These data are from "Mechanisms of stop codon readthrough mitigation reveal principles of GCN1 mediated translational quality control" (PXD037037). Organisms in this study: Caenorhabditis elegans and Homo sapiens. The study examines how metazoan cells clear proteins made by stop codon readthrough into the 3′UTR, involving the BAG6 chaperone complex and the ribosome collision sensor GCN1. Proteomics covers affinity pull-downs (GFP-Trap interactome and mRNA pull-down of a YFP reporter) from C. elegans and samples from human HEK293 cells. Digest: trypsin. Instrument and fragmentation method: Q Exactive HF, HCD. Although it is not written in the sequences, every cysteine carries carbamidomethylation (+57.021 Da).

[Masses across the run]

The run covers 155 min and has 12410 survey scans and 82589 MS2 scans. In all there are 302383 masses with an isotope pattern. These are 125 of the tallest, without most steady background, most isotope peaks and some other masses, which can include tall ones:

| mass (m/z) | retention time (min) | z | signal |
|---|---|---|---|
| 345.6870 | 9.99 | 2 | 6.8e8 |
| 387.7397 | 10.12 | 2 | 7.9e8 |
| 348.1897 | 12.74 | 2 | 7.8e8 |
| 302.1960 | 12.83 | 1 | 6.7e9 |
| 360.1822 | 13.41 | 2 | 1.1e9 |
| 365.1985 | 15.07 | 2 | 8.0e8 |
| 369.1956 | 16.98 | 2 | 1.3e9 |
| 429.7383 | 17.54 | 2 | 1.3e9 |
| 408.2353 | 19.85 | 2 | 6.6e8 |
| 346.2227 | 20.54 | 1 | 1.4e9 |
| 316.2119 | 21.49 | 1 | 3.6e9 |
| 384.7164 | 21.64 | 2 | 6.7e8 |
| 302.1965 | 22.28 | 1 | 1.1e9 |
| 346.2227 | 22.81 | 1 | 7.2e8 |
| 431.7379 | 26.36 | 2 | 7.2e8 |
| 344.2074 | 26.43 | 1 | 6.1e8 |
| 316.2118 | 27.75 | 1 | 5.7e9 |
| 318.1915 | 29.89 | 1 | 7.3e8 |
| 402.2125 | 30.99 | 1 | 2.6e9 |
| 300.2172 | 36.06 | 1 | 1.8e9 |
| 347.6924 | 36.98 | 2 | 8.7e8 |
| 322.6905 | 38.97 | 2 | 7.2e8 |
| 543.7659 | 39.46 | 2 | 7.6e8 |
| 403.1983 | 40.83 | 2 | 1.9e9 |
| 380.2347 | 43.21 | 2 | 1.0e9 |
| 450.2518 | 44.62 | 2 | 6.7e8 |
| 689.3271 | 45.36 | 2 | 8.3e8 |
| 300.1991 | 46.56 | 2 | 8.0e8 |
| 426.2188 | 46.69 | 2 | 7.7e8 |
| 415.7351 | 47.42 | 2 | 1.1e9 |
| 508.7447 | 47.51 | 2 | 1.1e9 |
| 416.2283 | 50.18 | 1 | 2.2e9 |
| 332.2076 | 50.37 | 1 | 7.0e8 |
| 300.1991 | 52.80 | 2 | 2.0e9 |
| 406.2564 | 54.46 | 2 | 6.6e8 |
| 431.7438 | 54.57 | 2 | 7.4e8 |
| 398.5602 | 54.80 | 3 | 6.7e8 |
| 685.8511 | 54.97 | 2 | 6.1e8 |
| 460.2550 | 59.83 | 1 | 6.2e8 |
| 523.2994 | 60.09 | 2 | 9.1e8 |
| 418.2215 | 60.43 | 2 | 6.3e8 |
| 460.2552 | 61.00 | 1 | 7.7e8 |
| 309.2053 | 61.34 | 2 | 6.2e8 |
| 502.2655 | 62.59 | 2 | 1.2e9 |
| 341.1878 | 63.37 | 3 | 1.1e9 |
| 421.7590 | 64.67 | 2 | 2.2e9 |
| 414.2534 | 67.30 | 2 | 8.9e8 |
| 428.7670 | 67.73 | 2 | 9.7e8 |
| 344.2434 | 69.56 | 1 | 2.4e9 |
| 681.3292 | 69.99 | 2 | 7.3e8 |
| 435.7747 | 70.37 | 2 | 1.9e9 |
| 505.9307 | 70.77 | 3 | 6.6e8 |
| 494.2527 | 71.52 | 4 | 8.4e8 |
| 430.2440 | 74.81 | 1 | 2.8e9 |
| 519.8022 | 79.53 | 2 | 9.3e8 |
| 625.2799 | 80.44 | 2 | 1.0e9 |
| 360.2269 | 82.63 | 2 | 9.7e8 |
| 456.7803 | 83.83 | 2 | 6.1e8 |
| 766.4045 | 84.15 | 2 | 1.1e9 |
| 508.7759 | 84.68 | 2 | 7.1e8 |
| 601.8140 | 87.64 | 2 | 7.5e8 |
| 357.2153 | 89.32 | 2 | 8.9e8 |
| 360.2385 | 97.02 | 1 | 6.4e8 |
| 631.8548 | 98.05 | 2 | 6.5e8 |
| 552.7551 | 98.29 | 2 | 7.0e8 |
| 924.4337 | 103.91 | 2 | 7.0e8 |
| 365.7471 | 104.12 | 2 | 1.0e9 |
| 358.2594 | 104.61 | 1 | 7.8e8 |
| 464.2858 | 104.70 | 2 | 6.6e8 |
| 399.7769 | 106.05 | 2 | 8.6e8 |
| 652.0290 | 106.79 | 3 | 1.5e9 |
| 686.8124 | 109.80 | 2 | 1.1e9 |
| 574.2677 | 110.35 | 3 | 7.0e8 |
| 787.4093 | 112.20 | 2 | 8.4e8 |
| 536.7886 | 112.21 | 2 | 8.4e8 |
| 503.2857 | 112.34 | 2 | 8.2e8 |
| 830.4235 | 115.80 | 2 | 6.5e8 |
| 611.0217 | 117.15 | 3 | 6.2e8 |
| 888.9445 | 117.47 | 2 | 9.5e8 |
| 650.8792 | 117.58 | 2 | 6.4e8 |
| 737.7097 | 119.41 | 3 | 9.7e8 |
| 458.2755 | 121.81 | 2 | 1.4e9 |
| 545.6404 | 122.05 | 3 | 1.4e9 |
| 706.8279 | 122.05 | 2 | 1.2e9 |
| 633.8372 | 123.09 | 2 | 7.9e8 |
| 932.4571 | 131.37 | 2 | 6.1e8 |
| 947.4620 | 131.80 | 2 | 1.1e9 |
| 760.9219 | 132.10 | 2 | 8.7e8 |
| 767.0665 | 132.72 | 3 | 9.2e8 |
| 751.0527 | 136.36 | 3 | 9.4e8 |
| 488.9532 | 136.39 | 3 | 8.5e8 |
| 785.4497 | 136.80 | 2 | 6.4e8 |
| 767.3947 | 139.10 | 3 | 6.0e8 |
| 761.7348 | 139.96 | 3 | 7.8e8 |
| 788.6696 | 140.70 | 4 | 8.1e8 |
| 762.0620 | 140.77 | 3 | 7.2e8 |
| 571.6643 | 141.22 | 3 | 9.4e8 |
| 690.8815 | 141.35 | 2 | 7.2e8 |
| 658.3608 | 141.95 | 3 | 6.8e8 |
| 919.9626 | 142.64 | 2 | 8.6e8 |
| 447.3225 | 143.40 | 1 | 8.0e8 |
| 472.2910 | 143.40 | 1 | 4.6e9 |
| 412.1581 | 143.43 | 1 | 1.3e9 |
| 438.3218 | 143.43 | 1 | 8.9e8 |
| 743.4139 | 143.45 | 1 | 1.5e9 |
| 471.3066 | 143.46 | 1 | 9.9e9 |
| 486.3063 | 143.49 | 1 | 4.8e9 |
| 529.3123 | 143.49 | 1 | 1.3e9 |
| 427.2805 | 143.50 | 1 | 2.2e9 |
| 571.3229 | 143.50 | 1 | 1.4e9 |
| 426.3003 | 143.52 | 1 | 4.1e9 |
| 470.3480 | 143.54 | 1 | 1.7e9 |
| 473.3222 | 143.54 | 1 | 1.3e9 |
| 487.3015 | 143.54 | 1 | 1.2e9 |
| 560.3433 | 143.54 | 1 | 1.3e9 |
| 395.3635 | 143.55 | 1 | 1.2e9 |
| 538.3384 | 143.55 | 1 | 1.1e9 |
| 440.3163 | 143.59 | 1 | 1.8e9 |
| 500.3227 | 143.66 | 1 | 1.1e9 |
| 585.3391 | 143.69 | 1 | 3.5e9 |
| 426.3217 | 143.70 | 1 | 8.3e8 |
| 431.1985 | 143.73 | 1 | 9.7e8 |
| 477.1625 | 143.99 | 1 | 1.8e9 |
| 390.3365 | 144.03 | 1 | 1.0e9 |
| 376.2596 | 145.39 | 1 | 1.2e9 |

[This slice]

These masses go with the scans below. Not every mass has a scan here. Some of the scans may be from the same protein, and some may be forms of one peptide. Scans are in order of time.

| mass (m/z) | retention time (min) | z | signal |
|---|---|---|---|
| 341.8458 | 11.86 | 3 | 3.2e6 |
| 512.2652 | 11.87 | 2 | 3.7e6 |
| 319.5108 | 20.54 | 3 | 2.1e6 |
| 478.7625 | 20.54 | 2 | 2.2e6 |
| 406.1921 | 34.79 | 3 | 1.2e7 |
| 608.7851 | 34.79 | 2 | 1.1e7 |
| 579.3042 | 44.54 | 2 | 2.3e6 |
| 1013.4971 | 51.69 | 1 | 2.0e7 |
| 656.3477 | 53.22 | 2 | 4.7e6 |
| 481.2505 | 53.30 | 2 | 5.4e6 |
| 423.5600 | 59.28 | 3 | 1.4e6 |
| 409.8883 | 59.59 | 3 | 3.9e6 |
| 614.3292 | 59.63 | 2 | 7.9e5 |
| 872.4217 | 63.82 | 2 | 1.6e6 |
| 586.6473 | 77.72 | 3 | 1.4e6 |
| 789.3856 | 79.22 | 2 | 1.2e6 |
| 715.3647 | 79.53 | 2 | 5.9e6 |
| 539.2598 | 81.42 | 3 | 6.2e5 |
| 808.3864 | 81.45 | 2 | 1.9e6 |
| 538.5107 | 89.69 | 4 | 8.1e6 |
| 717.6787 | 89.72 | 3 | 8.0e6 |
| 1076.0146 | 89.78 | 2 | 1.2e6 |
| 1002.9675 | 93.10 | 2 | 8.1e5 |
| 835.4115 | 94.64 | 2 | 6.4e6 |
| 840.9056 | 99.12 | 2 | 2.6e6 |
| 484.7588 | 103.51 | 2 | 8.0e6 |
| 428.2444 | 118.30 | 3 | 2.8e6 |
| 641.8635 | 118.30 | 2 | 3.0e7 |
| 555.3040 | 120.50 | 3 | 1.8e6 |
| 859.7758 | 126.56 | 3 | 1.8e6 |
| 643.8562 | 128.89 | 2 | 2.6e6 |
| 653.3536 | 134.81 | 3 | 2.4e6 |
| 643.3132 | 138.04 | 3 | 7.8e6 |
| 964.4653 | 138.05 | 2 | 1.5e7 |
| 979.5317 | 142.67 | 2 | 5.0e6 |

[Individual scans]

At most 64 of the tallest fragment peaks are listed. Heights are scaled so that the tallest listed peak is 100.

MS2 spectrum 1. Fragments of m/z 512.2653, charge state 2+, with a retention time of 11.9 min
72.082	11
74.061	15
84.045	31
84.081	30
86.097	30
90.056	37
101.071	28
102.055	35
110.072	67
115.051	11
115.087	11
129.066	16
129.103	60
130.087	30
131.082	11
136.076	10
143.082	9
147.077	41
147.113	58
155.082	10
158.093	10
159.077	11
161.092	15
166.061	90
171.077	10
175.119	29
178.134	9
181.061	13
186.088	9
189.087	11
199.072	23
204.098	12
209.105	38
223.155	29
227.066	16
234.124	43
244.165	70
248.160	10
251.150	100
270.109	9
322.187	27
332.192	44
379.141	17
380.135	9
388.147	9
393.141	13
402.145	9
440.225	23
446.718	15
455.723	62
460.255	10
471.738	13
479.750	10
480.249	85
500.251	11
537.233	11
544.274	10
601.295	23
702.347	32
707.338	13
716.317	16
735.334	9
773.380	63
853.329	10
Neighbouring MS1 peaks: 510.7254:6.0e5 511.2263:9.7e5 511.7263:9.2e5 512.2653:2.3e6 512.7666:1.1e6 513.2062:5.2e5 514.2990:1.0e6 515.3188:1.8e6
Leading candidate: IHATGPDGQK
Assignment confidence: confident, 99%
Peak assignments:
Imm-T	74.06
Imm-Q-NH3	84.05
Imm-K-NH3	84.08
Imm-L/I	86.10
Imm-Q	101.07
Imm-H	110.07
y1-H2O	129.10
y1-NH3	130.09
internal TG-CO	131.08
y1	147.11
internal GP	155.08
internal GQ-CO	158.09
internal TG	159.08
internal GQ	186.09
internal HA	209.11
a2	223.16
b2	251.15
internal GPD	270.11
b3	322.19
y3	332.19
y9-H2O 2+	446.72
y9 2+	455.72
y5	544.27
y6	601.30
y7	702.35
y8	773.38

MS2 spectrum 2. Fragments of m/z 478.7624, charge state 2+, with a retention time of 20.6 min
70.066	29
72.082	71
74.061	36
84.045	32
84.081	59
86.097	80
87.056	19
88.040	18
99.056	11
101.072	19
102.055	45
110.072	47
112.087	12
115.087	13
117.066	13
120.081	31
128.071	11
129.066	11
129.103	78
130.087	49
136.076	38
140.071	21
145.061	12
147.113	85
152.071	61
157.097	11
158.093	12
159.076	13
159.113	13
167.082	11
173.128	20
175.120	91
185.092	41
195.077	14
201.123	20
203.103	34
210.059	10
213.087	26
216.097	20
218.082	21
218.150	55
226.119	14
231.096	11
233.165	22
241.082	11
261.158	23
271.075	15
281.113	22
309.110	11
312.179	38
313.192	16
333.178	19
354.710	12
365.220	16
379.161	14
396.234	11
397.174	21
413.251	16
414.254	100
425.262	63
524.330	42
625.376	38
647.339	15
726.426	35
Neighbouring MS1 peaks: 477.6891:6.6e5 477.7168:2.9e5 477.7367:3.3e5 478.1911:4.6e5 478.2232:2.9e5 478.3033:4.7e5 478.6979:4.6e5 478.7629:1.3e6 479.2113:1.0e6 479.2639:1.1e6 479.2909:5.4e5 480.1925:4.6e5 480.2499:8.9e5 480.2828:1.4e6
Leading candidate: ETTTVIHR
Assignment confidence: confident, 99%
Peak assignments:
Imm-V	72.08
Imm-T	74.06
Imm-E-H2O	84.05
Imm-L/I	86.10
a1	102.06
Imm-H	110.07
Imm-R-NH3	112.09
y1-NH3	158.09
y1	175.12
a2	203.10
b2-H2O	213.09
b2	231.10
y2	312.18
y5 2+	313.19
y6-H2O 2+	354.71
y3	425.26
y4	524.33
y5	625.38
y6	726.43

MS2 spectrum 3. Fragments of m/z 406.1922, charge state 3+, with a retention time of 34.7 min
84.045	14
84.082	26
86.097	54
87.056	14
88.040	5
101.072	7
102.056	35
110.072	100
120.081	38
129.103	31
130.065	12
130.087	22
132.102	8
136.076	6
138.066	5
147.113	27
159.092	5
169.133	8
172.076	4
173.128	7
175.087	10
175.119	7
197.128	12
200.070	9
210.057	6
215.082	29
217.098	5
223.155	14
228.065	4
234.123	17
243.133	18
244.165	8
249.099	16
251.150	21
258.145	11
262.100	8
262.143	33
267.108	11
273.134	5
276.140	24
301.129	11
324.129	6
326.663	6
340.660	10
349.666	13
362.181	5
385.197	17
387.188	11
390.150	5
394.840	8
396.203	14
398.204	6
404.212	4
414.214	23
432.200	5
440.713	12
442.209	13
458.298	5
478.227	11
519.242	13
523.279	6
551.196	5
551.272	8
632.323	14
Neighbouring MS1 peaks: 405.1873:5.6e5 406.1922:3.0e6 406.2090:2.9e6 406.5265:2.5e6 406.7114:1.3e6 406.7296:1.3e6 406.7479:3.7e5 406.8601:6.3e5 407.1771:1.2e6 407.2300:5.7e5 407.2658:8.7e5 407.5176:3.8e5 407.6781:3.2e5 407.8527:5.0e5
Leading candidate: NFGEHLDQEK
Assignment confidence: confident, 99%
Peak assignments:
Imm-E-H2O	84.05
Imm-K-NH3	84.08
Imm-L/I	86.10
a1	87.06
Imm-D	88.04
Imm-Q	101.07
Imm-E	102.06
Imm-H	110.07
Imm-F	120.08
y1-H2O	129.10
y1-NH3	130.09
y1	147.11
internal HL-CO	223.16
a2	234.12
internal EH-H2O	249.10
internal HL	251.15
y2-H2O	258.15
internal EH	267.11
b3-H2O	301.13
internal GEH	324.13
b6-H2O 2+	340.66
b6 2+	349.67
y6 2+	385.20
y3-NH3	387.19
y3	404.21
y7-H2O 2+	440.71
y8 2+	478.23
y4	519.24
y5	632.32

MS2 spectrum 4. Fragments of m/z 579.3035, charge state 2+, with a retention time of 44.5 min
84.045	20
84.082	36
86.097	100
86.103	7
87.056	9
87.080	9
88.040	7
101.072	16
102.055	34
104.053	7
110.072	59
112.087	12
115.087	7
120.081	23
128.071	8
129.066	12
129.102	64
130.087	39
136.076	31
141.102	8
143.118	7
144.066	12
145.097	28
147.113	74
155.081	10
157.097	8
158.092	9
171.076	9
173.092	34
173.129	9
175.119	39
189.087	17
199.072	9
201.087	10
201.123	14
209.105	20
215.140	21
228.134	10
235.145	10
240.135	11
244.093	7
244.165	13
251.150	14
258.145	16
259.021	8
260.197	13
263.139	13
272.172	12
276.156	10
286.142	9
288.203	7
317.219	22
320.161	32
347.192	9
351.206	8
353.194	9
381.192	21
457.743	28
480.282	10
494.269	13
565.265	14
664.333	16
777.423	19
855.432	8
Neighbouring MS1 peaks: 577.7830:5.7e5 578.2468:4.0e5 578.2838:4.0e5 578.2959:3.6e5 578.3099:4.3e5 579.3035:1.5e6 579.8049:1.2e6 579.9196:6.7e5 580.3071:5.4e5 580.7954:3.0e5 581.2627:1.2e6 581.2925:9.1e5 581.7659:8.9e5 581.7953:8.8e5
Leading candidate: TAAHLVSMAEK
Assignment confidence: confident, 99%
Peak assignments:
Imm-E-H2O	84.05
Imm-K-NH3	84.08
Imm-L/I	86.10
Imm-E	102.06
Imm-M	104.05
Imm-H	110.07
y1-H2O	129.10
y1-NH3	130.09
a2	145.10
y1	147.11
b2-H2O	155.08
b2	173.09
internal AE	201.09
internal AH	209.11
internal HL	251.15
y2-H2O	258.15
y2	276.16
y3	347.19
a4	353.19
b4	381.19
y8 2+	457.74
b5	494.27
y5	565.27
y6	664.33
y7	777.42

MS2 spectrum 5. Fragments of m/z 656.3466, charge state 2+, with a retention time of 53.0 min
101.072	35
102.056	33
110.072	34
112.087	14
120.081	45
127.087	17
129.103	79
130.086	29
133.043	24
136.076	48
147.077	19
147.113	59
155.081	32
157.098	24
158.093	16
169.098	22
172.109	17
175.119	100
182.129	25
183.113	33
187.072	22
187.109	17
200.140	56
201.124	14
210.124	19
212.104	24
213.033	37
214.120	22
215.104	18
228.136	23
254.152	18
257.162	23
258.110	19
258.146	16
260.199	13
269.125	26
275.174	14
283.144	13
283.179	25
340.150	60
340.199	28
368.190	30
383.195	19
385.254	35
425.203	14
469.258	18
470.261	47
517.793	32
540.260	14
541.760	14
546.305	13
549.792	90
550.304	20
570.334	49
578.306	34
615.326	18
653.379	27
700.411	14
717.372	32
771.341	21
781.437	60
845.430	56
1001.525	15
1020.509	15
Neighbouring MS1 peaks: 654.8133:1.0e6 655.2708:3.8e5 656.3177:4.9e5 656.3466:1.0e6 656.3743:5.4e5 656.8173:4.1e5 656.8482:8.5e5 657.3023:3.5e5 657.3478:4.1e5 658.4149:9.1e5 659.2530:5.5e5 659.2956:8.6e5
Leading candidate: VGGPGVQM[Oxidation]GGAPIR
Assignment confidence: confident, 99%
Peak assignments:
Imm-Q	101.07
Imm-R-NH3	112.09
a2	129.10
b2	157.10
y1-NH3	158.09
y1	175.12
internal GGP	212.10
b3	214.12
internal PGV	254.15
internal GGPG	269.13
a5	340.20
b5	368.19
y3	385.25
y11-CH4SO 2+	517.79
y12-CH4SO 2+	546.31
y11 2+	549.79
y6	570.33
y12 2+	578.31
y7	717.37
y8-CH4SO	781.44
y8	845.43
y10	1001.53

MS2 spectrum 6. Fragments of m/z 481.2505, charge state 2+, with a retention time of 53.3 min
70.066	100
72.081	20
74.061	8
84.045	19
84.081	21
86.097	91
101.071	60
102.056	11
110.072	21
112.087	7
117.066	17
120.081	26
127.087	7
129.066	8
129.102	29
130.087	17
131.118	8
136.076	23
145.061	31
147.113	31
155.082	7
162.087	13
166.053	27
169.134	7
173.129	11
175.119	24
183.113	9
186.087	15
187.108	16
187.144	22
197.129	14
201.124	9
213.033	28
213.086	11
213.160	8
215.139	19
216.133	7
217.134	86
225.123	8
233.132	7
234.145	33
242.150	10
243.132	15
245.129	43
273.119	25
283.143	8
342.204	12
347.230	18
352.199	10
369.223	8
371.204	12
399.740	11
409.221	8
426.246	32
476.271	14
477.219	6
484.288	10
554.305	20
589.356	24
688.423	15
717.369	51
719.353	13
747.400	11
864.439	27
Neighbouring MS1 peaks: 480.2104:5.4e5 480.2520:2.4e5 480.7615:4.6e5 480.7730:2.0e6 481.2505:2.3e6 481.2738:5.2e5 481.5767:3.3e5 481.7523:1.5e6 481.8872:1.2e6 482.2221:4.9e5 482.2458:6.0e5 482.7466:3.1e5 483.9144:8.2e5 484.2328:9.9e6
Leading candidate: PFYQGPPR
Assignment confidence: confident, 99%
Peak assignments:
Imm-P	70.07
Imm-Q-NH3	84.05
Imm-Q	101.07
Imm-R-NH3	112.09
Imm-F	120.08
Imm-Y	136.08
y1	175.12
a2	217.13
b2	245.13
y3-NH3	352.20
y3	369.22
y4-NH3	409.22
y4	426.25
y5	554.31
y6	717.37
y7	864.44

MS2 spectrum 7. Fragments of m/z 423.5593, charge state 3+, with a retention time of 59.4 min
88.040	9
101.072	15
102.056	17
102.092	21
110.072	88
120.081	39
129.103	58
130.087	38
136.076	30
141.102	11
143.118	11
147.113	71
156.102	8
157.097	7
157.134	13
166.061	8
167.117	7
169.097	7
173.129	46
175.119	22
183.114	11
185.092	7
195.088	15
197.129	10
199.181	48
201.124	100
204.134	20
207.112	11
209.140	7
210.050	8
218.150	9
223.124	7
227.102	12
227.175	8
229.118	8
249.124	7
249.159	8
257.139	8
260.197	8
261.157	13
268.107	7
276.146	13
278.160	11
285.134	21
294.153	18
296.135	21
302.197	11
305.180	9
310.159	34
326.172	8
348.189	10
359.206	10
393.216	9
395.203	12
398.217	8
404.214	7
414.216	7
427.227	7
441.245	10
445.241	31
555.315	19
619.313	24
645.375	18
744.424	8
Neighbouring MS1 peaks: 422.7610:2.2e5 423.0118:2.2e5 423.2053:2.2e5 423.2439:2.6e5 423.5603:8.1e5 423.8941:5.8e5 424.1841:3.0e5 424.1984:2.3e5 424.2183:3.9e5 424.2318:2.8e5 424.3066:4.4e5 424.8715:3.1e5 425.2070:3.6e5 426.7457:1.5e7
Leading candidate: DISAHVTVPSGGK at M+1
Assignment confidence: probable, 90%
Peak assignments:
a1	88.04
Imm-H	110.07
y1-H2O	129.10
y1-NH3	130.09
y1	147.11
a2	201.12
y2	204.13
y5 2+	223.12
b2	229.12
y3	261.16
internal SAH	296.14
y4	348.19
internal SAHV	395.20
y5-H2O	427.23
y9 2+	441.25
y5	445.24
y8	744.42

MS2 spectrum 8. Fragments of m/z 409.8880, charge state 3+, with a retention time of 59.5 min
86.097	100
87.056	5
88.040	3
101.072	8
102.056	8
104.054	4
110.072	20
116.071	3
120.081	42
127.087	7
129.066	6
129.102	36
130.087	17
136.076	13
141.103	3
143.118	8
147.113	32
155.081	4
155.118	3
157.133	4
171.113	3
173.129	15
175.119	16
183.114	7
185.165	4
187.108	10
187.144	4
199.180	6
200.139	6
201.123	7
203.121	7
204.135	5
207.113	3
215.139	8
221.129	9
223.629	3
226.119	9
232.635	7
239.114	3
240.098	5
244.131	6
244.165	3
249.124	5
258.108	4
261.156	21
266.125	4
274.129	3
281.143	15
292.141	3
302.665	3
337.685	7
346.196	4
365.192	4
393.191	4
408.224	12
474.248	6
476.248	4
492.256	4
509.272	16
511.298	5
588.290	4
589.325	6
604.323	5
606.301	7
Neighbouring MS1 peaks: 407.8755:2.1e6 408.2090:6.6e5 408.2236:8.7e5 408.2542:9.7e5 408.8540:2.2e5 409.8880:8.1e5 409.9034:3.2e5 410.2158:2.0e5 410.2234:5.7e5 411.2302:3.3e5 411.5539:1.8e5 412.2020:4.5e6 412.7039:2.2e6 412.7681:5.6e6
Leading candidate: GPHTVNITFNK
Assignment confidence: confident, 99%
Peak assignments:
Imm-L/I	86.10
Imm-N	87.06
Imm-H	110.07
Imm-F	120.08
a2	127.09
y1-H2O	129.10
y1-NH3	130.09
y1	147.11
b2	155.08
internal TV-CO	173.13
internal TV-H2O	183.11
internal IT-CO	187.14
internal TV	201.12
internal IT	215.14
internal TF-CO	221.13
internal HT	239.11
y2-NH3	244.13
internal TF	249.12
y2	261.16
b3-H2O	274.13
b3	292.14
a4	365.19
b4	393.19
y3	408.22
b5-H2O	474.25
internal NITF	476.25
b5	492.26
y4	509.27
b6-H2O	588.29
b6	606.30

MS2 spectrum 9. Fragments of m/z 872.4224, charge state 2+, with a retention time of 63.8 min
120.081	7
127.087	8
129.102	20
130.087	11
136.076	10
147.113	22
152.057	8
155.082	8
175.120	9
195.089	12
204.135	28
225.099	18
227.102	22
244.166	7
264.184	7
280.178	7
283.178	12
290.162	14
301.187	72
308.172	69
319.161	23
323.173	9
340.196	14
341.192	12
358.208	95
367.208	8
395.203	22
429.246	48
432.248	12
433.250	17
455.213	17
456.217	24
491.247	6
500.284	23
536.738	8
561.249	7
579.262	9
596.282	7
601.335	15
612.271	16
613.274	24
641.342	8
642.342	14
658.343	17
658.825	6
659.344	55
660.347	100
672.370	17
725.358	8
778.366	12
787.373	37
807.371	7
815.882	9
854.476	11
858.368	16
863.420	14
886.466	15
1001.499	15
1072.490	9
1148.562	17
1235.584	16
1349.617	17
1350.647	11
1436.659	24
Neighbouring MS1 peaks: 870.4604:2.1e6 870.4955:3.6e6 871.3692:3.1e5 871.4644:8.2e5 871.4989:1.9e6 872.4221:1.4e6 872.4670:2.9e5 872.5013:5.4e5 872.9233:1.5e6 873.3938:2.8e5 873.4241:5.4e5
Leading candidate: LGHSNSFDVDATAAGPGK
Assignment confidence: confident, 99%
Peak assignments:
Imm-F	120.08
internal GP-CO	127.09
y1-H2O	129.10
y1-NH3	130.09
y1	147.11
internal GP	155.08
internal GH	195.09
y2	204.14
internal HS	225.10
a3	280.18
y3-H2O	283.18
b3-H2O	290.16
y3	301.19
b3	308.17
y4-H2O	340.20
y4	358.21
a4	367.21
b4	395.20
y5	429.25
y6	500.28
b10 2+	536.74
b6-NH3	579.26
b6	596.28
y7	601.34
y8	672.37
y16-H2O 2+	778.37
y16 2+	787.37
y17-NH3 2+	807.37
y17 2+	815.88
b8	858.37
p-H2O 2+	863.42
y10	886.47
y11	1001.50
y12	1148.56
y13	1235.58
y14	1349.62
y15	1436.66

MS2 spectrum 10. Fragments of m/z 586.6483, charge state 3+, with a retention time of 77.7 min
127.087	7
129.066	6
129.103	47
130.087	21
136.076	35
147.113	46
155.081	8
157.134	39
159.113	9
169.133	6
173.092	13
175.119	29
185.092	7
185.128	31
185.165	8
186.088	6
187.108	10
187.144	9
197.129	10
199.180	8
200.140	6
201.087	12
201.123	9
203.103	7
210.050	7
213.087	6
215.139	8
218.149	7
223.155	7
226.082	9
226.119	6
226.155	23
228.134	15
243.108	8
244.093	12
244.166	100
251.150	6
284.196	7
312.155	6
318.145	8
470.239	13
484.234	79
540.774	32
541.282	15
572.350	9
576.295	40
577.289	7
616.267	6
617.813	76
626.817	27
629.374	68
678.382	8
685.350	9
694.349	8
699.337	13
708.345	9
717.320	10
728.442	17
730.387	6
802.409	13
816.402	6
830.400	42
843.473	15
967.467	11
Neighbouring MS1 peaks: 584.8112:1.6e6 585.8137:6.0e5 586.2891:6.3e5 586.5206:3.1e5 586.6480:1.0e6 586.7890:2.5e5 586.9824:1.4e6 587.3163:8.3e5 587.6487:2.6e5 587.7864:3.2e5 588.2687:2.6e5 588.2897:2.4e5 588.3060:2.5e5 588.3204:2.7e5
Leading candidate: SRENETLHIATYVPK
Assignment confidence: confident, 99%
Peak assignments:
y1-H2O	129.10
y1-NH3	130.09
Imm-Y	136.08
y1	147.11
internal AT-H2O	155.08
internal IA-CO	157.13
internal VP-CO	169.13
internal AT	173.09
internal IA	185.13
internal TL-CO	187.14
internal VP	197.13
internal TL	215.14
internal LH-CO	223.16
internal EN-H2O	226.08
y2-H2O	226.16
internal EN	244.09
y2	244.17
internal LH	251.15
b8 2+	484.23
b9 2+	540.77
b10 2+	576.30
b5	616.27
b11-H2O 2+	617.81
b11 2+	626.82
y6	678.38
b12-H2O 2+	699.34
b12 2+	708.35
b6	717.32
a7	802.41
b7	830.40
b8	967.47

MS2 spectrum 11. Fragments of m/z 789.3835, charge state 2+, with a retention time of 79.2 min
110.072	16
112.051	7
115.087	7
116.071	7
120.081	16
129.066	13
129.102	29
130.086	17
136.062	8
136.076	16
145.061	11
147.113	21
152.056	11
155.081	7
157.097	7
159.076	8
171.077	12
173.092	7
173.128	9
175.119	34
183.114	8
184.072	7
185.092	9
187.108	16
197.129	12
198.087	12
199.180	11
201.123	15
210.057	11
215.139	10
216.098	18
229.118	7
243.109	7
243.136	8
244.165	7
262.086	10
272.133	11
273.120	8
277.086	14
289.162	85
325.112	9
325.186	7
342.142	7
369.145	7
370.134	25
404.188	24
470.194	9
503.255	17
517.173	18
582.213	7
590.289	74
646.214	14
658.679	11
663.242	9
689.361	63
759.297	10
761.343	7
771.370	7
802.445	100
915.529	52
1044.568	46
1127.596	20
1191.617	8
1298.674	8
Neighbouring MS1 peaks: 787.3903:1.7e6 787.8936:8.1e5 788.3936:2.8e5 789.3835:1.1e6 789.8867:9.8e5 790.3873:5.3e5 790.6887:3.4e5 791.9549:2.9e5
Leading candidate: SGAGNM[Oxidation]EIIVSVDNR
Assignment confidence: confident, 99%
Peak assignments:
internal GA	129.07
b2	145.06
y1	175.12
internal VS	187.11
b3-H2O	198.09
internal EI-CO	215.14
b3	216.10
internal AGN	243.11
internal EI	243.14
internal NM[Oxidation]	262.09
y2-NH3	272.13
b4	273.12
internal M[Oxidation]E	277.09
y2	289.16
b5-NH3	370.13
y3	404.19
y4	503.26
b6-NH3	517.17
y5	590.29
b7-NH3	646.21
b7	663.24
y6	689.36
b8-NH3	759.30
y7	802.45
y8	915.53
y9	1044.57
y10	1191.62
y12-CH4SO	1298.67

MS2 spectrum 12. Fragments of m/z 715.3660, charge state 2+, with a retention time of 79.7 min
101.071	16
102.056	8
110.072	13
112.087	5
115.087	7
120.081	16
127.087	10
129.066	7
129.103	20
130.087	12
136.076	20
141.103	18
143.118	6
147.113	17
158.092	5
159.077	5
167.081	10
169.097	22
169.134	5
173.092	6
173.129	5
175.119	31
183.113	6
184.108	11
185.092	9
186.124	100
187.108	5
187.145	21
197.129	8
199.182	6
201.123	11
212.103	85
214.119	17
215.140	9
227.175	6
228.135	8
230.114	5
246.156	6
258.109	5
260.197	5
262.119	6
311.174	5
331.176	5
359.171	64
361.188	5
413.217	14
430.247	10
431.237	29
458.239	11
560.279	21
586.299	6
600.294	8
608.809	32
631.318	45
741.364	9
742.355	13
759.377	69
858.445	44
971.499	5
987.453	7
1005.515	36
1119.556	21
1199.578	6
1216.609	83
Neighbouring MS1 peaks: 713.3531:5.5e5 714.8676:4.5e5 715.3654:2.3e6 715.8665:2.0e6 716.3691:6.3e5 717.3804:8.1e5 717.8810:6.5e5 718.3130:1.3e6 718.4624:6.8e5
Leading candidate: NVPNFVQAEGQAR
Assignment confidence: confident, 99%
Peak assignments:
Imm-Q	101.07
Imm-E	102.06
Imm-R-NH3	112.09
Imm-F	120.08
y1-NH3	158.09
internal VP-CO	169.13
y1	175.12
internal PN-CO	184.11
a2	186.12
internal VP	197.13
internal PN	212.10
b2	214.12
internal VQ	228.14
y2	246.16
internal AEG	258.11
internal NF	262.12
b3	311.17
internal PNF	359.17
internal NFV	361.19
y4	431.24
internal VPNF	458.24
y5	560.28
internal PNFVQ	586.30
y11-NH3 2+	600.29
y11 2+	608.81
y6	631.32
y7-H2O	741.36
y7-NH3	742.36
y7	759.38
y8	858.45
y9	1005.52
y10	1119.56
y11-NH3	1199.58
y11	1216.61

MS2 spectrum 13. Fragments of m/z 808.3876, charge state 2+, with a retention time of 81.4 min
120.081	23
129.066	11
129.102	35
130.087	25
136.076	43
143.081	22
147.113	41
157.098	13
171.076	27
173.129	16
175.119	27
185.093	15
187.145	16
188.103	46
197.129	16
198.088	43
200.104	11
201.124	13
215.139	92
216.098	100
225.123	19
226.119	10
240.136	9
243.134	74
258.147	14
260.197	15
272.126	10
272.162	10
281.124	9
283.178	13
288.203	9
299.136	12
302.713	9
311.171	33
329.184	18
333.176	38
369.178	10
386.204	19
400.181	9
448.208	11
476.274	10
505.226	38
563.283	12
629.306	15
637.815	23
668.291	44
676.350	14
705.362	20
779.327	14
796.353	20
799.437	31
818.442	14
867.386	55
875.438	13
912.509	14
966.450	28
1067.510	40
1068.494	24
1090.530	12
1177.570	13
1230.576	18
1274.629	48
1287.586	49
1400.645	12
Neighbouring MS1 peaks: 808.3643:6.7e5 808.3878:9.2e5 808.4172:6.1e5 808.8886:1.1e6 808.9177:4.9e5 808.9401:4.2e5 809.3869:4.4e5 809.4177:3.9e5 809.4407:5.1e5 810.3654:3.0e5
Leading candidate: NTLGYTVAQYGDGEK
Assignment confidence: confident, 99%
Peak assignments:
y1-H2O	129.10
y1-NH3	130.09
Imm-Y	136.08
y1	147.11
internal TV-CO	173.13
internal TL-CO	187.15
a2	188.10
internal TL-H2O	197.13
b2-H2O	198.09
internal AQ	200.10
internal TV	201.12
internal TL	215.14
b2	216.10
y2-H2O	258.15
internal TLG	272.16
b3-H2O	311.17
b3	329.18
y3	333.18
b4-NH3	369.18
b4	386.20
y4	448.21
y5	505.23
y6	668.29
y7-NH3	779.33
y7	796.35
y8	867.39
y9	966.45
y10	1067.51
y11	1230.58
y12	1287.59
y13	1400.65
Likely co-fragmented peptide: EIVPSNTAQAESEIK (2+, m/z 808.41): b2 243.13, y2 260.20, y4 476.27, y6 676.35, y11 1177.57, y12 1274.63

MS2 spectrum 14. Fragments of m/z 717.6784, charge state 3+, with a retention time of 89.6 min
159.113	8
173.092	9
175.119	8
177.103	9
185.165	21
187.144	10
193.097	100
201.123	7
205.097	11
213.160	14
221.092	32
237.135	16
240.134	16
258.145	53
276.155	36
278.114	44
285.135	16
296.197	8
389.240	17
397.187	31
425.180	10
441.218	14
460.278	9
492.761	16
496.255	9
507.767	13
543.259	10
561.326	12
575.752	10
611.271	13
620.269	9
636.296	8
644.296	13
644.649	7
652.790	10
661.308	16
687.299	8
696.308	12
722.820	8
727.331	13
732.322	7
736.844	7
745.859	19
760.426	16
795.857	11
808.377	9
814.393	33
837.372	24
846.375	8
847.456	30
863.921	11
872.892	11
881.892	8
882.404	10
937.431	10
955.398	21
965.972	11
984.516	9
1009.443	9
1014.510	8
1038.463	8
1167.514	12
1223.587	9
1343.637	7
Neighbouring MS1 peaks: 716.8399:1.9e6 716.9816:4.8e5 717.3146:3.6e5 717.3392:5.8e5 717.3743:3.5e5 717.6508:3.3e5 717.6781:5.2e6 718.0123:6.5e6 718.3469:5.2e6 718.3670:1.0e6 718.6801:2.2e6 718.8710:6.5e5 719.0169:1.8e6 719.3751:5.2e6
Leading candidate: GYGFVHFETEHSAQTAIEK
Assignment confidence: confident, 99%
Peak assignments:
internal TA	173.09
internal GF-CO	177.10
a2	193.10
internal GF	205.10
b2	221.09
internal VH	237.14
y2-H2O	258.15
y2	276.16
b3	278.11
internal HF	285.14
y3	389.24
a4	397.19
b4	425.18
y4	460.28
y9 2+	492.76
y5	561.33
b11 2+	652.79
b6	661.31
b12-H2O 2+	687.30
b12 2+	696.31
b13-H2O 2+	722.82
y13-H2O 2+	736.84
y13 2+	745.86
y7	760.43
b14 2+	795.86
b7	808.38
y14 2+	814.39
b15-H2O 2+	837.37
b15 2+	846.38
y8	847.46
y15 2+	863.92
b16-H2O 2+	872.89
b16 2+	881.89
b8	937.43
y17 2+	965.97
y9	984.52
b9	1038.46
b10	1167.51
y12	1343.64

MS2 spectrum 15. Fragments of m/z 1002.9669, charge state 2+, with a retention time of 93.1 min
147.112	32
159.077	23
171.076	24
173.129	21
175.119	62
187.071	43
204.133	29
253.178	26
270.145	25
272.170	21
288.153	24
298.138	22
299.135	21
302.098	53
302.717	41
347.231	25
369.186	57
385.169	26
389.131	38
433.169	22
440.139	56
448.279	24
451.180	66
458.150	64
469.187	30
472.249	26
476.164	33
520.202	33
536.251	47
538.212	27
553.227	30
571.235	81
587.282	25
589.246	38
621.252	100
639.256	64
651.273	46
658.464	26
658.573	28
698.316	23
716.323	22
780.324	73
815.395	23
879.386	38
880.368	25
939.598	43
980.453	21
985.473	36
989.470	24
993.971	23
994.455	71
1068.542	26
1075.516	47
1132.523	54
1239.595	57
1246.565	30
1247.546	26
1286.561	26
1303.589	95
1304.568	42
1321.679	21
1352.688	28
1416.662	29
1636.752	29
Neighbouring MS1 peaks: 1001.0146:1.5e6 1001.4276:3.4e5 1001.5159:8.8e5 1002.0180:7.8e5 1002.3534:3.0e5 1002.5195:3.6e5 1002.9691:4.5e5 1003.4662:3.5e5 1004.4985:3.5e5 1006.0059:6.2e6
Leading candidate: DADSSLIGNGPVVEDM[Oxidation]GQGK
Assignment confidence: confident, 99%
Peak assignments:
y1	147.11
a2	159.08
b2	187.07
y2	204.13
internal SSL-H2O	270.15
internal SSL	288.15
b3	302.10
b4	389.13
b5-H2O	458.15
y5-CH4SO	472.25
b5	476.16
y5	536.25
b6-H2O	571.24
b6	589.25
y6	651.27
y7-CH4SO	716.32
y7	780.32
y8	879.39
p-H2O 2+	993.97
p-NH3 2+	994.46
y10	1075.52
y11	1132.52
y13-CH4SO	1239.60
y12	1246.57
y13-NH3	1286.56
y13	1303.59
y14	1416.66

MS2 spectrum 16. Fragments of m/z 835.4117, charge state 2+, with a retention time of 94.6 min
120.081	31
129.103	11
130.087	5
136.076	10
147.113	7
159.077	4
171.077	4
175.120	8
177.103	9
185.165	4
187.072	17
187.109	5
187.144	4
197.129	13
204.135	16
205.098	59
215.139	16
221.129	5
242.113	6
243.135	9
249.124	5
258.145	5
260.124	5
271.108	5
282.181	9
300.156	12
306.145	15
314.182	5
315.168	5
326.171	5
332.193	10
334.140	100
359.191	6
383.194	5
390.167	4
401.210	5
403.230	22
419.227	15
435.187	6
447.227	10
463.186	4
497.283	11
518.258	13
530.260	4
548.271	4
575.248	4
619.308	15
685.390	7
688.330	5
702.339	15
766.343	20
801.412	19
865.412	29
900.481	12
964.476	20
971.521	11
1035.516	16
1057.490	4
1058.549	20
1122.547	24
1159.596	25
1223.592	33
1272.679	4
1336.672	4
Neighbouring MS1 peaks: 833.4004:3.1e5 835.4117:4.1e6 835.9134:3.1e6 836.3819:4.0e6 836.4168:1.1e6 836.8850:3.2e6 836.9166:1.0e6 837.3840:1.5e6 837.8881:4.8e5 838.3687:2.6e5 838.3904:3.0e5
Leading candidate: FGEITSAVVM[Oxidation]TDAQGK
Assignment confidence: confident, 99%
Peak assignments:
Imm-F	120.08
y1-H2O	129.10
y1-NH3	130.09
y1	147.11
internal SA	159.08
a2	177.10
internal GE	187.07
y2-NH3	187.11
internal IT-CO	187.14
internal IT-H2O	197.13
y2	204.14
b2	205.10
internal IT	215.14
internal TSA-H2O	242.11
internal EI	243.14
internal SAV	258.15
internal TSA	260.12
internal GEI	300.16
a3	306.15
y3-H2O	314.18
y3-NH3	315.17
y3	332.19
b3	334.14
internal TSAV	359.19
y4	403.23
a4	419.23
b4	447.23
internal VM[Oxidation]TD	463.19
y5	518.26
b5-H2O	530.26
b5	548.27
y6	619.31
b7-H2O	688.33
y7-CH4SO	702.34
y7	766.34
y8-CH4SO	801.41
y8	865.41
y9-CH4SO	900.48
y9	964.48
y10-CH4SO	971.52
y10	1035.52
y11-CH4SO	1058.55
y11	1122.55
y12-CH4SO	1159.60
y12	1223.59
y13-CH4SO	1272.68
y13	1336.67

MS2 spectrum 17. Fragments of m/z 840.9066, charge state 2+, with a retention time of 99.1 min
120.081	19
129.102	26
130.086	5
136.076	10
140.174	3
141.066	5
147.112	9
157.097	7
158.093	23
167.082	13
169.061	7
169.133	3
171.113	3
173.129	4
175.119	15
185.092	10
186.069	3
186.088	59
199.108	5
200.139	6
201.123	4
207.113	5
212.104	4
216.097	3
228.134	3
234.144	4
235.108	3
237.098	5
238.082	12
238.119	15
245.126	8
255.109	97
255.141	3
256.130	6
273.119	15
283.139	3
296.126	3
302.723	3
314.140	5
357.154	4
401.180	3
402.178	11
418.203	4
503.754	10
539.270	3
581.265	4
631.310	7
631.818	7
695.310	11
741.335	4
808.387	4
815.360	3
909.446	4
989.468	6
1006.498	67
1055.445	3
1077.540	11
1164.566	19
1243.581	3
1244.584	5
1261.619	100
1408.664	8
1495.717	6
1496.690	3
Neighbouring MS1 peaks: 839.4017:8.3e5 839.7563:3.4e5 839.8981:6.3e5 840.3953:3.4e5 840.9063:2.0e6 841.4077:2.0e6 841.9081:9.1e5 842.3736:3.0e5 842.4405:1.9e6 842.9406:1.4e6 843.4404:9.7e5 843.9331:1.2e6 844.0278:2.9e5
Leading candidate: NASFPSAPTINYNER
Assignment confidence: confident, 99%
Peak assignments:
Imm-F	120.08
Imm-Y	136.08
internal PS-CO	157.10
a2	158.09
internal PS-H2O	167.08
b2-NH3	169.06
internal PT-CO	171.11
y1	175.12
internal PS	185.09
b2	186.09
internal PT	199.11
internal IN-CO	200.14
internal SF-CO	207.11
internal IN	228.13
internal SF	235.11
internal PSA-H2O	238.12
a3	245.13
b3-H2O	255.11
internal PSA	256.13
b3	273.12
y3-NH3	401.18
b4-H2O	402.18
y3	418.20
y8 2+	503.75
y9 2+	539.27
y4	581.27
y11 2+	631.31
y5	695.31
y6	808.39
y7	909.45
y8-NH3	989.47
y8	1006.50
y9	1077.54
y10	1164.57
y11-NH3	1244.58
y11	1261.62
y12	1408.66
y13	1495.72

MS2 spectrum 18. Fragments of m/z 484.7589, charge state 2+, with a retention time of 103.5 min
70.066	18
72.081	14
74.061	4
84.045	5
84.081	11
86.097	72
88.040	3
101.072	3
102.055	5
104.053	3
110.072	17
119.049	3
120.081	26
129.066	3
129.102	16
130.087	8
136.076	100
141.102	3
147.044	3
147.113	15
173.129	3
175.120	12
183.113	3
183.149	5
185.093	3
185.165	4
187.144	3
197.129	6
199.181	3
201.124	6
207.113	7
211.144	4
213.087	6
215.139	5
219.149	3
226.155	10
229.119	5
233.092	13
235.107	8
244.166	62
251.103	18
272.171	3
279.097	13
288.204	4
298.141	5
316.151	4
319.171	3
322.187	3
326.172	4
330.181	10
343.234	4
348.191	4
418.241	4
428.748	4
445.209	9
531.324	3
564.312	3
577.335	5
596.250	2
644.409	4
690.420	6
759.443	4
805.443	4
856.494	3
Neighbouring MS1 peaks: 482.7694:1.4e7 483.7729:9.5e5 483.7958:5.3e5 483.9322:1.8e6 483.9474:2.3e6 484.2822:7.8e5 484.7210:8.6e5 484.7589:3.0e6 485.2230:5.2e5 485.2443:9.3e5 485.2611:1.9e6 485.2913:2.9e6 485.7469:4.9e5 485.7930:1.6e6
Leading candidate: YDISFVPK
Assignment confidence: confident, 99%
Peak assignments:
Imm-P	70.07
Imm-V	72.08
Imm-K-NH3	84.08
Imm-L/I	86.10
Imm-D	88.04
Imm-F	120.08
y1-H2O	129.10
y1-NH3	130.09
Imm-Y	136.08
y1	147.11
internal IS-CO	173.13
internal IS-H2O	183.11
internal VP	197.13
internal IS	201.12
internal SF-CO	207.11
y2-H2O	226.16
internal DI	229.12
internal SF	235.11
y2	244.17
a2	251.10
b2	279.10
internal DIS-H2O	298.14
internal DIS	316.15
internal ISF-H2O	330.18
y3	343.23
internal ISF	348.19
y5	577.34
y6	690.42
y7	805.44

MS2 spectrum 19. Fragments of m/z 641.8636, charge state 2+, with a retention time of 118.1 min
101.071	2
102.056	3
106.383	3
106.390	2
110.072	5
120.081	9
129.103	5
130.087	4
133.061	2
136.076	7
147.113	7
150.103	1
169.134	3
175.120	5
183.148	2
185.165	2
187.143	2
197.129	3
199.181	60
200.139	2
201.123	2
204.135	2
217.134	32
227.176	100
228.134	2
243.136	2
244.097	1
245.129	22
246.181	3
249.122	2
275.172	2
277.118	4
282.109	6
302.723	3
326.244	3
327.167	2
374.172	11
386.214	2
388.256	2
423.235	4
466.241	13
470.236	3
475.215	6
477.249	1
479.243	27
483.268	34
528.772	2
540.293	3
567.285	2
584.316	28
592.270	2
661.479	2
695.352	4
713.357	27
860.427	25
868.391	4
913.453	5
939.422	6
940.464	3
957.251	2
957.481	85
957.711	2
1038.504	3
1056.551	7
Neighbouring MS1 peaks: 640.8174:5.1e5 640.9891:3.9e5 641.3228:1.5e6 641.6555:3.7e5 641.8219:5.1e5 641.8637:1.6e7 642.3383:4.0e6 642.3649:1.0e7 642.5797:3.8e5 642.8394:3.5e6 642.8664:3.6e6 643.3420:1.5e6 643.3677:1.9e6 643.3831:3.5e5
Leading candidate: ILVPFETPPNR
Assignment confidence: confident, 99%
Peak assignments:
Imm-E	102.06
Imm-F	120.08
internal VP-CO	169.13
y1	175.12
internal VP	197.13
a2	199.18
internal PF-CO	217.13
b2	227.18
internal PF	245.13
internal FE-CO	249.12
internal FE	277.12
b3	326.24
internal PFE	374.17
y3	386.21
y4-NH3	466.24
y8-H2O 2+	470.24
y8 2+	479.24
y4	483.27
y9 2+	528.77
y5-NH3	567.29
y5	584.32
y6-H2O	695.35
y6	713.36
y7	860.43
y8	957.48
y9	1056.55

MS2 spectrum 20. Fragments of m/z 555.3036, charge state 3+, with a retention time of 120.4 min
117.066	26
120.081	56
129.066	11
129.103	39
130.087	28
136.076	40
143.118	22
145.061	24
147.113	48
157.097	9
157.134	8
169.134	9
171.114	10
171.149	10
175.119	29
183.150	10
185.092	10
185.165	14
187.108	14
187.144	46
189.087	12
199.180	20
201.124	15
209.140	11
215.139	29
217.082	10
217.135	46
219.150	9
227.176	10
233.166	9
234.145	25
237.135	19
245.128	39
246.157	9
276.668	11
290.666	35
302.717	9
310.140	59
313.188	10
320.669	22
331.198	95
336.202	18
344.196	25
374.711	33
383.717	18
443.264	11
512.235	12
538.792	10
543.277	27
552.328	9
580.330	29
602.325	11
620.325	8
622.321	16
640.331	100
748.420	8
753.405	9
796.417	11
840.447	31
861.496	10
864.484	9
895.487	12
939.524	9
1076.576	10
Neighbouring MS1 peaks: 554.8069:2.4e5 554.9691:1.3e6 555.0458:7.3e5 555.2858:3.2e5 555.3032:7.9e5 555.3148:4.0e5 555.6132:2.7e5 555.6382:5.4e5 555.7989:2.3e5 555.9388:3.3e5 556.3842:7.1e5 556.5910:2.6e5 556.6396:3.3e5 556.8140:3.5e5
Leading candidate: GSPFVVHVSLPPDPSK at M+1
Assignment confidence: confident, 99%
Peak assignments:
a2	117.07
Imm-F	120.08
y1-H2O	129.10
y1-NH3	130.09
b2	145.06
y1	147.11
y3-H2O 2+	157.10
y2	234.15
internal PPD	310.14
y3-H2O	313.19
y6 2+	320.67
y3	331.20
internal VVH	336.20
internal PFV	344.20
internal PFVV	443.26
y10 2+	538.79
y5	543.28
y6-H2O	622.32
y6	640.33
y8	840.45
y9	939.52
y10	1076.58

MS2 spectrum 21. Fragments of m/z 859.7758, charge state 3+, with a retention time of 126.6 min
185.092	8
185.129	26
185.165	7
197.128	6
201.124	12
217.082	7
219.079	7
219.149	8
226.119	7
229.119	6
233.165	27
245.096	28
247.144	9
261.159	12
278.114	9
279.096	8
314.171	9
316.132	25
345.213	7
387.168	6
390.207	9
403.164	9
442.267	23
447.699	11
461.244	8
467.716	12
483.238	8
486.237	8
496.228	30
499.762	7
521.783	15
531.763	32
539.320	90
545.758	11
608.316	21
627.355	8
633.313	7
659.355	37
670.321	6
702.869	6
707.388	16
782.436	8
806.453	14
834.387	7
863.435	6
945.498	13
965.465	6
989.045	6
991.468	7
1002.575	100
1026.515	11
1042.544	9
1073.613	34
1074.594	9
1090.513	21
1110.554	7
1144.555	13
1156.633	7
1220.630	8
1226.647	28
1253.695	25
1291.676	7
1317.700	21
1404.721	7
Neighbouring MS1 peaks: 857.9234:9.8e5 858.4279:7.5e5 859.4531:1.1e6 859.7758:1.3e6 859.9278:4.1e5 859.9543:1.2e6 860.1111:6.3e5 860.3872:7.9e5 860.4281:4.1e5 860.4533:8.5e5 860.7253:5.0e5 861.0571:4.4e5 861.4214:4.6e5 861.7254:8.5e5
Leading candidate: FLPPP[Oxidation]GHFGPMGVPSPYGSVPPPTK at M+1
Assignment confidence: possible, 50%
Other possibilities: FLPPPGHFGPM[Oxidation]GVPSPYGSVPPPTK at M+1 (unlikely, 30%); something else (unlikely, 20%)
The doubt is over which residue is modified.
Peak assignments (best match):
a2	233.17
b2	261.16
y3	345.21
y4	442.27
y10 2+	521.78
y5	539.32
y8	782.44
y9	945.50
y10	1042.54
y12	1226.65

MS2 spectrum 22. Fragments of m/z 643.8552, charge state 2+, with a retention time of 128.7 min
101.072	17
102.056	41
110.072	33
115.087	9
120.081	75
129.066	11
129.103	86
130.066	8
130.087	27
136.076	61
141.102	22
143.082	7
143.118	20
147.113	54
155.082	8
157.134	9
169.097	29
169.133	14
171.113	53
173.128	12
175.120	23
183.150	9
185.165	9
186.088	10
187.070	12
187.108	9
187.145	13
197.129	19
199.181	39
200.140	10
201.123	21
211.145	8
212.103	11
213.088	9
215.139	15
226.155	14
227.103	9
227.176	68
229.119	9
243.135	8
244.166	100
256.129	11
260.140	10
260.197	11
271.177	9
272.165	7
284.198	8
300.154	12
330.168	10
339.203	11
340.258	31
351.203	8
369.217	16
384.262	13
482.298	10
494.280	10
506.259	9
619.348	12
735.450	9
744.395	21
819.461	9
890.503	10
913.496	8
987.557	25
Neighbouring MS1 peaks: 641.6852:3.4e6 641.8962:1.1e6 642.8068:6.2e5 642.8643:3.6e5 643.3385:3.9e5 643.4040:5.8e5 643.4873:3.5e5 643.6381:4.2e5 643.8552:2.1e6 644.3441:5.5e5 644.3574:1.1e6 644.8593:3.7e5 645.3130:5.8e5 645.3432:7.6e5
Leading candidate: IGEPASLIFDPK
Assignment confidence: confident, 99%
Peak assignments:
Imm-E	102.06
Imm-F	120.08
y1-H2O	129.10
y1-NH3	130.09
a2	143.12
y1	147.11
b2	171.11
y2-H2O	226.16
y2	244.17
internal PAS	256.13
a3	272.17
b3	300.15
internal PASLI	482.30
y9 2+	494.28
y4	506.26
y5	619.35
y7	819.46
y8	890.50
y9	987.56

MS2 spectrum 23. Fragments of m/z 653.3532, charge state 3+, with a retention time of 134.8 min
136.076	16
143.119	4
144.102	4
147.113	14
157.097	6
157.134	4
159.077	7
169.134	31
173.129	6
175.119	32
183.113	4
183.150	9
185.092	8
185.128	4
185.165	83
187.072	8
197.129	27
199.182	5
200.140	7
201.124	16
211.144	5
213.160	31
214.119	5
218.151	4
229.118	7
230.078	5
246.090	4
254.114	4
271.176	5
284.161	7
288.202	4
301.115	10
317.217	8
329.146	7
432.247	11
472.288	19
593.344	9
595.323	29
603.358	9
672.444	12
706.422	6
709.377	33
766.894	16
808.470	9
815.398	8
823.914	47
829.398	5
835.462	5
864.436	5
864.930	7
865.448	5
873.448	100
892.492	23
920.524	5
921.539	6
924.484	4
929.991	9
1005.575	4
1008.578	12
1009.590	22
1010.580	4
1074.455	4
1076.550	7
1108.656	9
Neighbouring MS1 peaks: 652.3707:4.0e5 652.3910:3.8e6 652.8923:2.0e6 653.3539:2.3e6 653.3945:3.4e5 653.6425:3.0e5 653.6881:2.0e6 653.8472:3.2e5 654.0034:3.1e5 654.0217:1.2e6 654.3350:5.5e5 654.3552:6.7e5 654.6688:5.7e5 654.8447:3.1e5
Leading candidate: VIVNDLDMDRDGTLLLR
Assignment confidence: confident, 99%
Peak assignments:
internal GT	159.08
y1	175.12
a2	185.17
internal DL-CO	201.12
b2	213.16
internal VN	214.12
internal DL	229.12
internal ND	230.08
y2-NH3	271.18
y2	288.20
internal VND	329.15
y8 2+	472.29
y10 2+	595.32
y6	672.44
y12 2+	709.38
y13 2+	766.89
y14-NH3 2+	815.40
y14 2+	823.91
y15-H2O 2+	864.44
y15-NH3 2+	864.93
y15 2+	873.45
y16 2+	929.99

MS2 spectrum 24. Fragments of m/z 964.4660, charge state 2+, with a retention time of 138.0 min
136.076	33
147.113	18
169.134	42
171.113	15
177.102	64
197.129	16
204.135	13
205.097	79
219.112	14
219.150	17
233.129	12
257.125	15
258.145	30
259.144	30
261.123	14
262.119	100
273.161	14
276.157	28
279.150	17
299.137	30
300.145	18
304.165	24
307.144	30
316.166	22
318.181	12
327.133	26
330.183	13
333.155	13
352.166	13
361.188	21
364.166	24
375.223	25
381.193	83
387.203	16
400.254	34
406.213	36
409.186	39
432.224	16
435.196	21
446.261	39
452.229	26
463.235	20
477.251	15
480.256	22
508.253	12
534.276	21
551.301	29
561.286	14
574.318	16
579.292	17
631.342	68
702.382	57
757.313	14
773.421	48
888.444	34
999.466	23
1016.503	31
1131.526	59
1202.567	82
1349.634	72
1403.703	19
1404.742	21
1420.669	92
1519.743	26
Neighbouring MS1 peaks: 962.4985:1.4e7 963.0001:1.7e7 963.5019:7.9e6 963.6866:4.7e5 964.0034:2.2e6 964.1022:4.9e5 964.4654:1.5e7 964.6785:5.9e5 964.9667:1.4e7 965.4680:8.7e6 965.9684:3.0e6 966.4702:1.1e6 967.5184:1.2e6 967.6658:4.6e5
Leading candidate: GFGFVAFADQDAAGQAVEK
Assignment confidence: confident, 99%
Peak assignments:
y1	147.11
internal VA	171.11
a2	177.10
b2	205.10
internal AF	219.11
internal AGQ	257.13
y2-H2O	258.15
b3	262.12
y2	276.16
internal GFV	304.17
internal FVA	318.18
internal FGF	352.17
y3	375.22
a4	381.19
b4	409.19
y4	446.26
b5	508.25
a6	551.30
b6-H2O	561.29
y5	574.32
b6	579.29
y6	631.34
y7	702.38
y8	773.42
y9	888.44
y10-NH3	999.47
y10	1016.50
y11	1131.53
y12	1202.57
y13	1349.63
y14	1420.67
y15	1519.74

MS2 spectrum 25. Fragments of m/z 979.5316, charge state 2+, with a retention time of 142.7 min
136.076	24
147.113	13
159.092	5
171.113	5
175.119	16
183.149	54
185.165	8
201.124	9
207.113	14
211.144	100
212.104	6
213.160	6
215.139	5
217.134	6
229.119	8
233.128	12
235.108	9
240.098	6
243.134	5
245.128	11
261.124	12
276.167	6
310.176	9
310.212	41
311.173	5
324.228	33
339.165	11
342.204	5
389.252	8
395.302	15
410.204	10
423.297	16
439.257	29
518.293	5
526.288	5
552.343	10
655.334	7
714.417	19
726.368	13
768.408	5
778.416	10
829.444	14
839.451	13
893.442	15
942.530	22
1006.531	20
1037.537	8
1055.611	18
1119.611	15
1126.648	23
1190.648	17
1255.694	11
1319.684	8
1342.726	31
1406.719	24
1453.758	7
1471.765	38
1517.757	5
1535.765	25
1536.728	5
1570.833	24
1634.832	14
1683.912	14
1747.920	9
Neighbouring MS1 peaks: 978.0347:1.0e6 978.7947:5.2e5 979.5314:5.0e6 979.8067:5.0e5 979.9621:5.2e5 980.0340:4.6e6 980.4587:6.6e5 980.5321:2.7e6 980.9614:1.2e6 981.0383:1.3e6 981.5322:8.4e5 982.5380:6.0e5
Leading candidate: IPLVESEAIIDM[Oxidation]IELTR
Assignment confidence: confident, 99%
Peak assignments:
y1	175.12
a2	183.15
internal LV-CO	185.17
internal VE-CO	201.12
b2	211.14
internal LV	213.16
internal LT	215.14
internal VE	229.12
internal IE	243.13
y2	276.17
internal PLV	310.21
b3	324.23
internal LVE	342.20
y3	389.25
a4	395.30
b4	423.30
internal PLVE	439.26
y4	518.29
internal PLVES	526.29
b5	552.34
internal PLVESE	655.33
y6-CH4SO	714.42
b7	768.41
y6	778.42
y7-CH4SO	829.44
b8	839.45
y7	893.44
y8-CH4SO	942.53
y8	1006.53
y9-CH4SO	1055.61
y9	1119.61
y10-CH4SO	1126.65
y10	1190.65
y11-CH4SO	1255.69
y11	1319.68
y12-CH4SO	1342.73
y12	1406.72
y13-CH4SO	1471.77
y13-H2O	1517.76
y13	1535.77
y14-CH4SO	1570.83
y14	1634.83
y15-CH4SO	1683.91
y15	1747.92

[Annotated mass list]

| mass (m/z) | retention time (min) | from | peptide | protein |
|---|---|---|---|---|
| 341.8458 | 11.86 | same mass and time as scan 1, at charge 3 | IHATGPDGQK | fln-2 |
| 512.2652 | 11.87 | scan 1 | IHATGPDGQK | fln-2 |
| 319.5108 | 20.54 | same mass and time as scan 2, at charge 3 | ETTTVIHR | fln-2 |
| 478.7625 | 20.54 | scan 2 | ETTTVIHR | fln-2 |
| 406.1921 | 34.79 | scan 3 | NFGEHLDQEK | pab-2 |
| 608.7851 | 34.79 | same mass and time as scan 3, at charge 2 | NFGEHLDQEK | pab-2 |
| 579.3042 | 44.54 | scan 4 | TAAHLVSMAEK | Transmembrane protein 98 (O45665) |
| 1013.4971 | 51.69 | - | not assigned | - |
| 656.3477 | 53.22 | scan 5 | VGGPGVQM[Oxidation]GGAPIR | pab-2 |
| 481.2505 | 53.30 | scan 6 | PFYQGPPR | pab-2 |
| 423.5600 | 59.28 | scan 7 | DISAHVTVPSGGK at M+1 | fln-2 |
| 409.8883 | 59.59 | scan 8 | GPHTVNITFNK | fln-2 |
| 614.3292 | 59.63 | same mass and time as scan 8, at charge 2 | GPHTVNITFNK | fln-2 |
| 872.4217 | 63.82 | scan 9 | LGHSNSFDVDATAAGPGK | fln-2 |
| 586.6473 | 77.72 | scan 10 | SRENETLHIATYVPK | fln-2 |
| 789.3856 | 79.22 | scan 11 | SGAGNM[Oxidation]EIIVSVDNR | fln-2 |
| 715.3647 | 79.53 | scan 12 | NVPNFVQAEGQAR | fln-2 |
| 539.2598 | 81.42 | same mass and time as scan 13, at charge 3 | NTLGYTVAQYGDGEK | fln-2 |
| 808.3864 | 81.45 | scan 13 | NTLGYTVAQYGDGEK | fln-2 |
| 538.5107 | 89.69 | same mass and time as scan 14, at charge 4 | GYGFVHFETEHSAQTAIEK | pab-2 |
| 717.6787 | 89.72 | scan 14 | GYGFVHFETEHSAQTAIEK | pab-2 |
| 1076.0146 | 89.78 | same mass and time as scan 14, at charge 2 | GYGFVHFETEHSAQTAIEK | pab-2 |
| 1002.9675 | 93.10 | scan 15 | DADSSLIGNGPVVEDM[Oxidation]GQGK | fln-2 |
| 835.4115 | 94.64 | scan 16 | FGEITSAVVM[Oxidation]TDAQGK | pab-2 |
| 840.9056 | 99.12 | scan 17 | NASFPSAPTINYNER | fln-2 |
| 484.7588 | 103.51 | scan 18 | YDISFVPK | fln-2 |
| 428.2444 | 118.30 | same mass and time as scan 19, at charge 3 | ILVPFETPPNR | Transmembrane protein 98 (O45665) |
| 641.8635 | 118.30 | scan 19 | ILVPFETPPNR | Transmembrane protein 98 (O45665) |
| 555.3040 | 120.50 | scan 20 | GSPFVVHVSLPPDPSK at M+1 | fln-2 |
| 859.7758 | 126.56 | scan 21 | FLPPP[Oxidation]GHFGPMGVPSPYGSVPPPTK at M+1 (uncertain) | fln-2, if the peptide is right |
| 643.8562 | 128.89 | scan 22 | IGEPASLIFDPK | fln-2 |
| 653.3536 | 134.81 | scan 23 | VIVNDLDMDRDGTLLLR | fln-2 |
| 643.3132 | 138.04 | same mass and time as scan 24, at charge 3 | GFGFVAFADQDAAGQAVEK | pab-2 |
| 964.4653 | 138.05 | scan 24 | GFGFVAFADQDAAGQAVEK | pab-2 |
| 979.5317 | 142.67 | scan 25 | IPLVESEAIIDM[Oxidation]IELTR | Transmembrane protein 98 (O45665) |

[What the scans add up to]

- Scans 1, 2, 7, 8, 9, 10, 11, 12, 13, 15, 17, 18, 20, 22 and 23: 15 peptides of Calponin-homology (CH) domain-containing protein (fln-2, D0VWL6). These scans cover residues 794-806, 1268-1275, 1407-1421, 1607-1621, 1989-1999, 2219-2226, 2305-2319, 2373-2400, 3043-3054, 3062-3071, 3122-3156, 3163-3182 and 3432-3447 of its 3611 residues. Scan 21 may belong here too.
- Scans 3, 5, 6, 14, 16 and 24: 6 peptides of Polyadenylate-binding protein (pab-2, Q19579). These scans cover residues 186-204, 244-253, 261-276, 279-297, 538-551 and 564-571 of its 692 residues.
- Scans 4, 19 and 25: 3 peptides of Transmembrane protein 98 (CELE_K10C3.4, O45665). These scans cover residues 39-49, 196-206 and 273-289 of its 370 residues.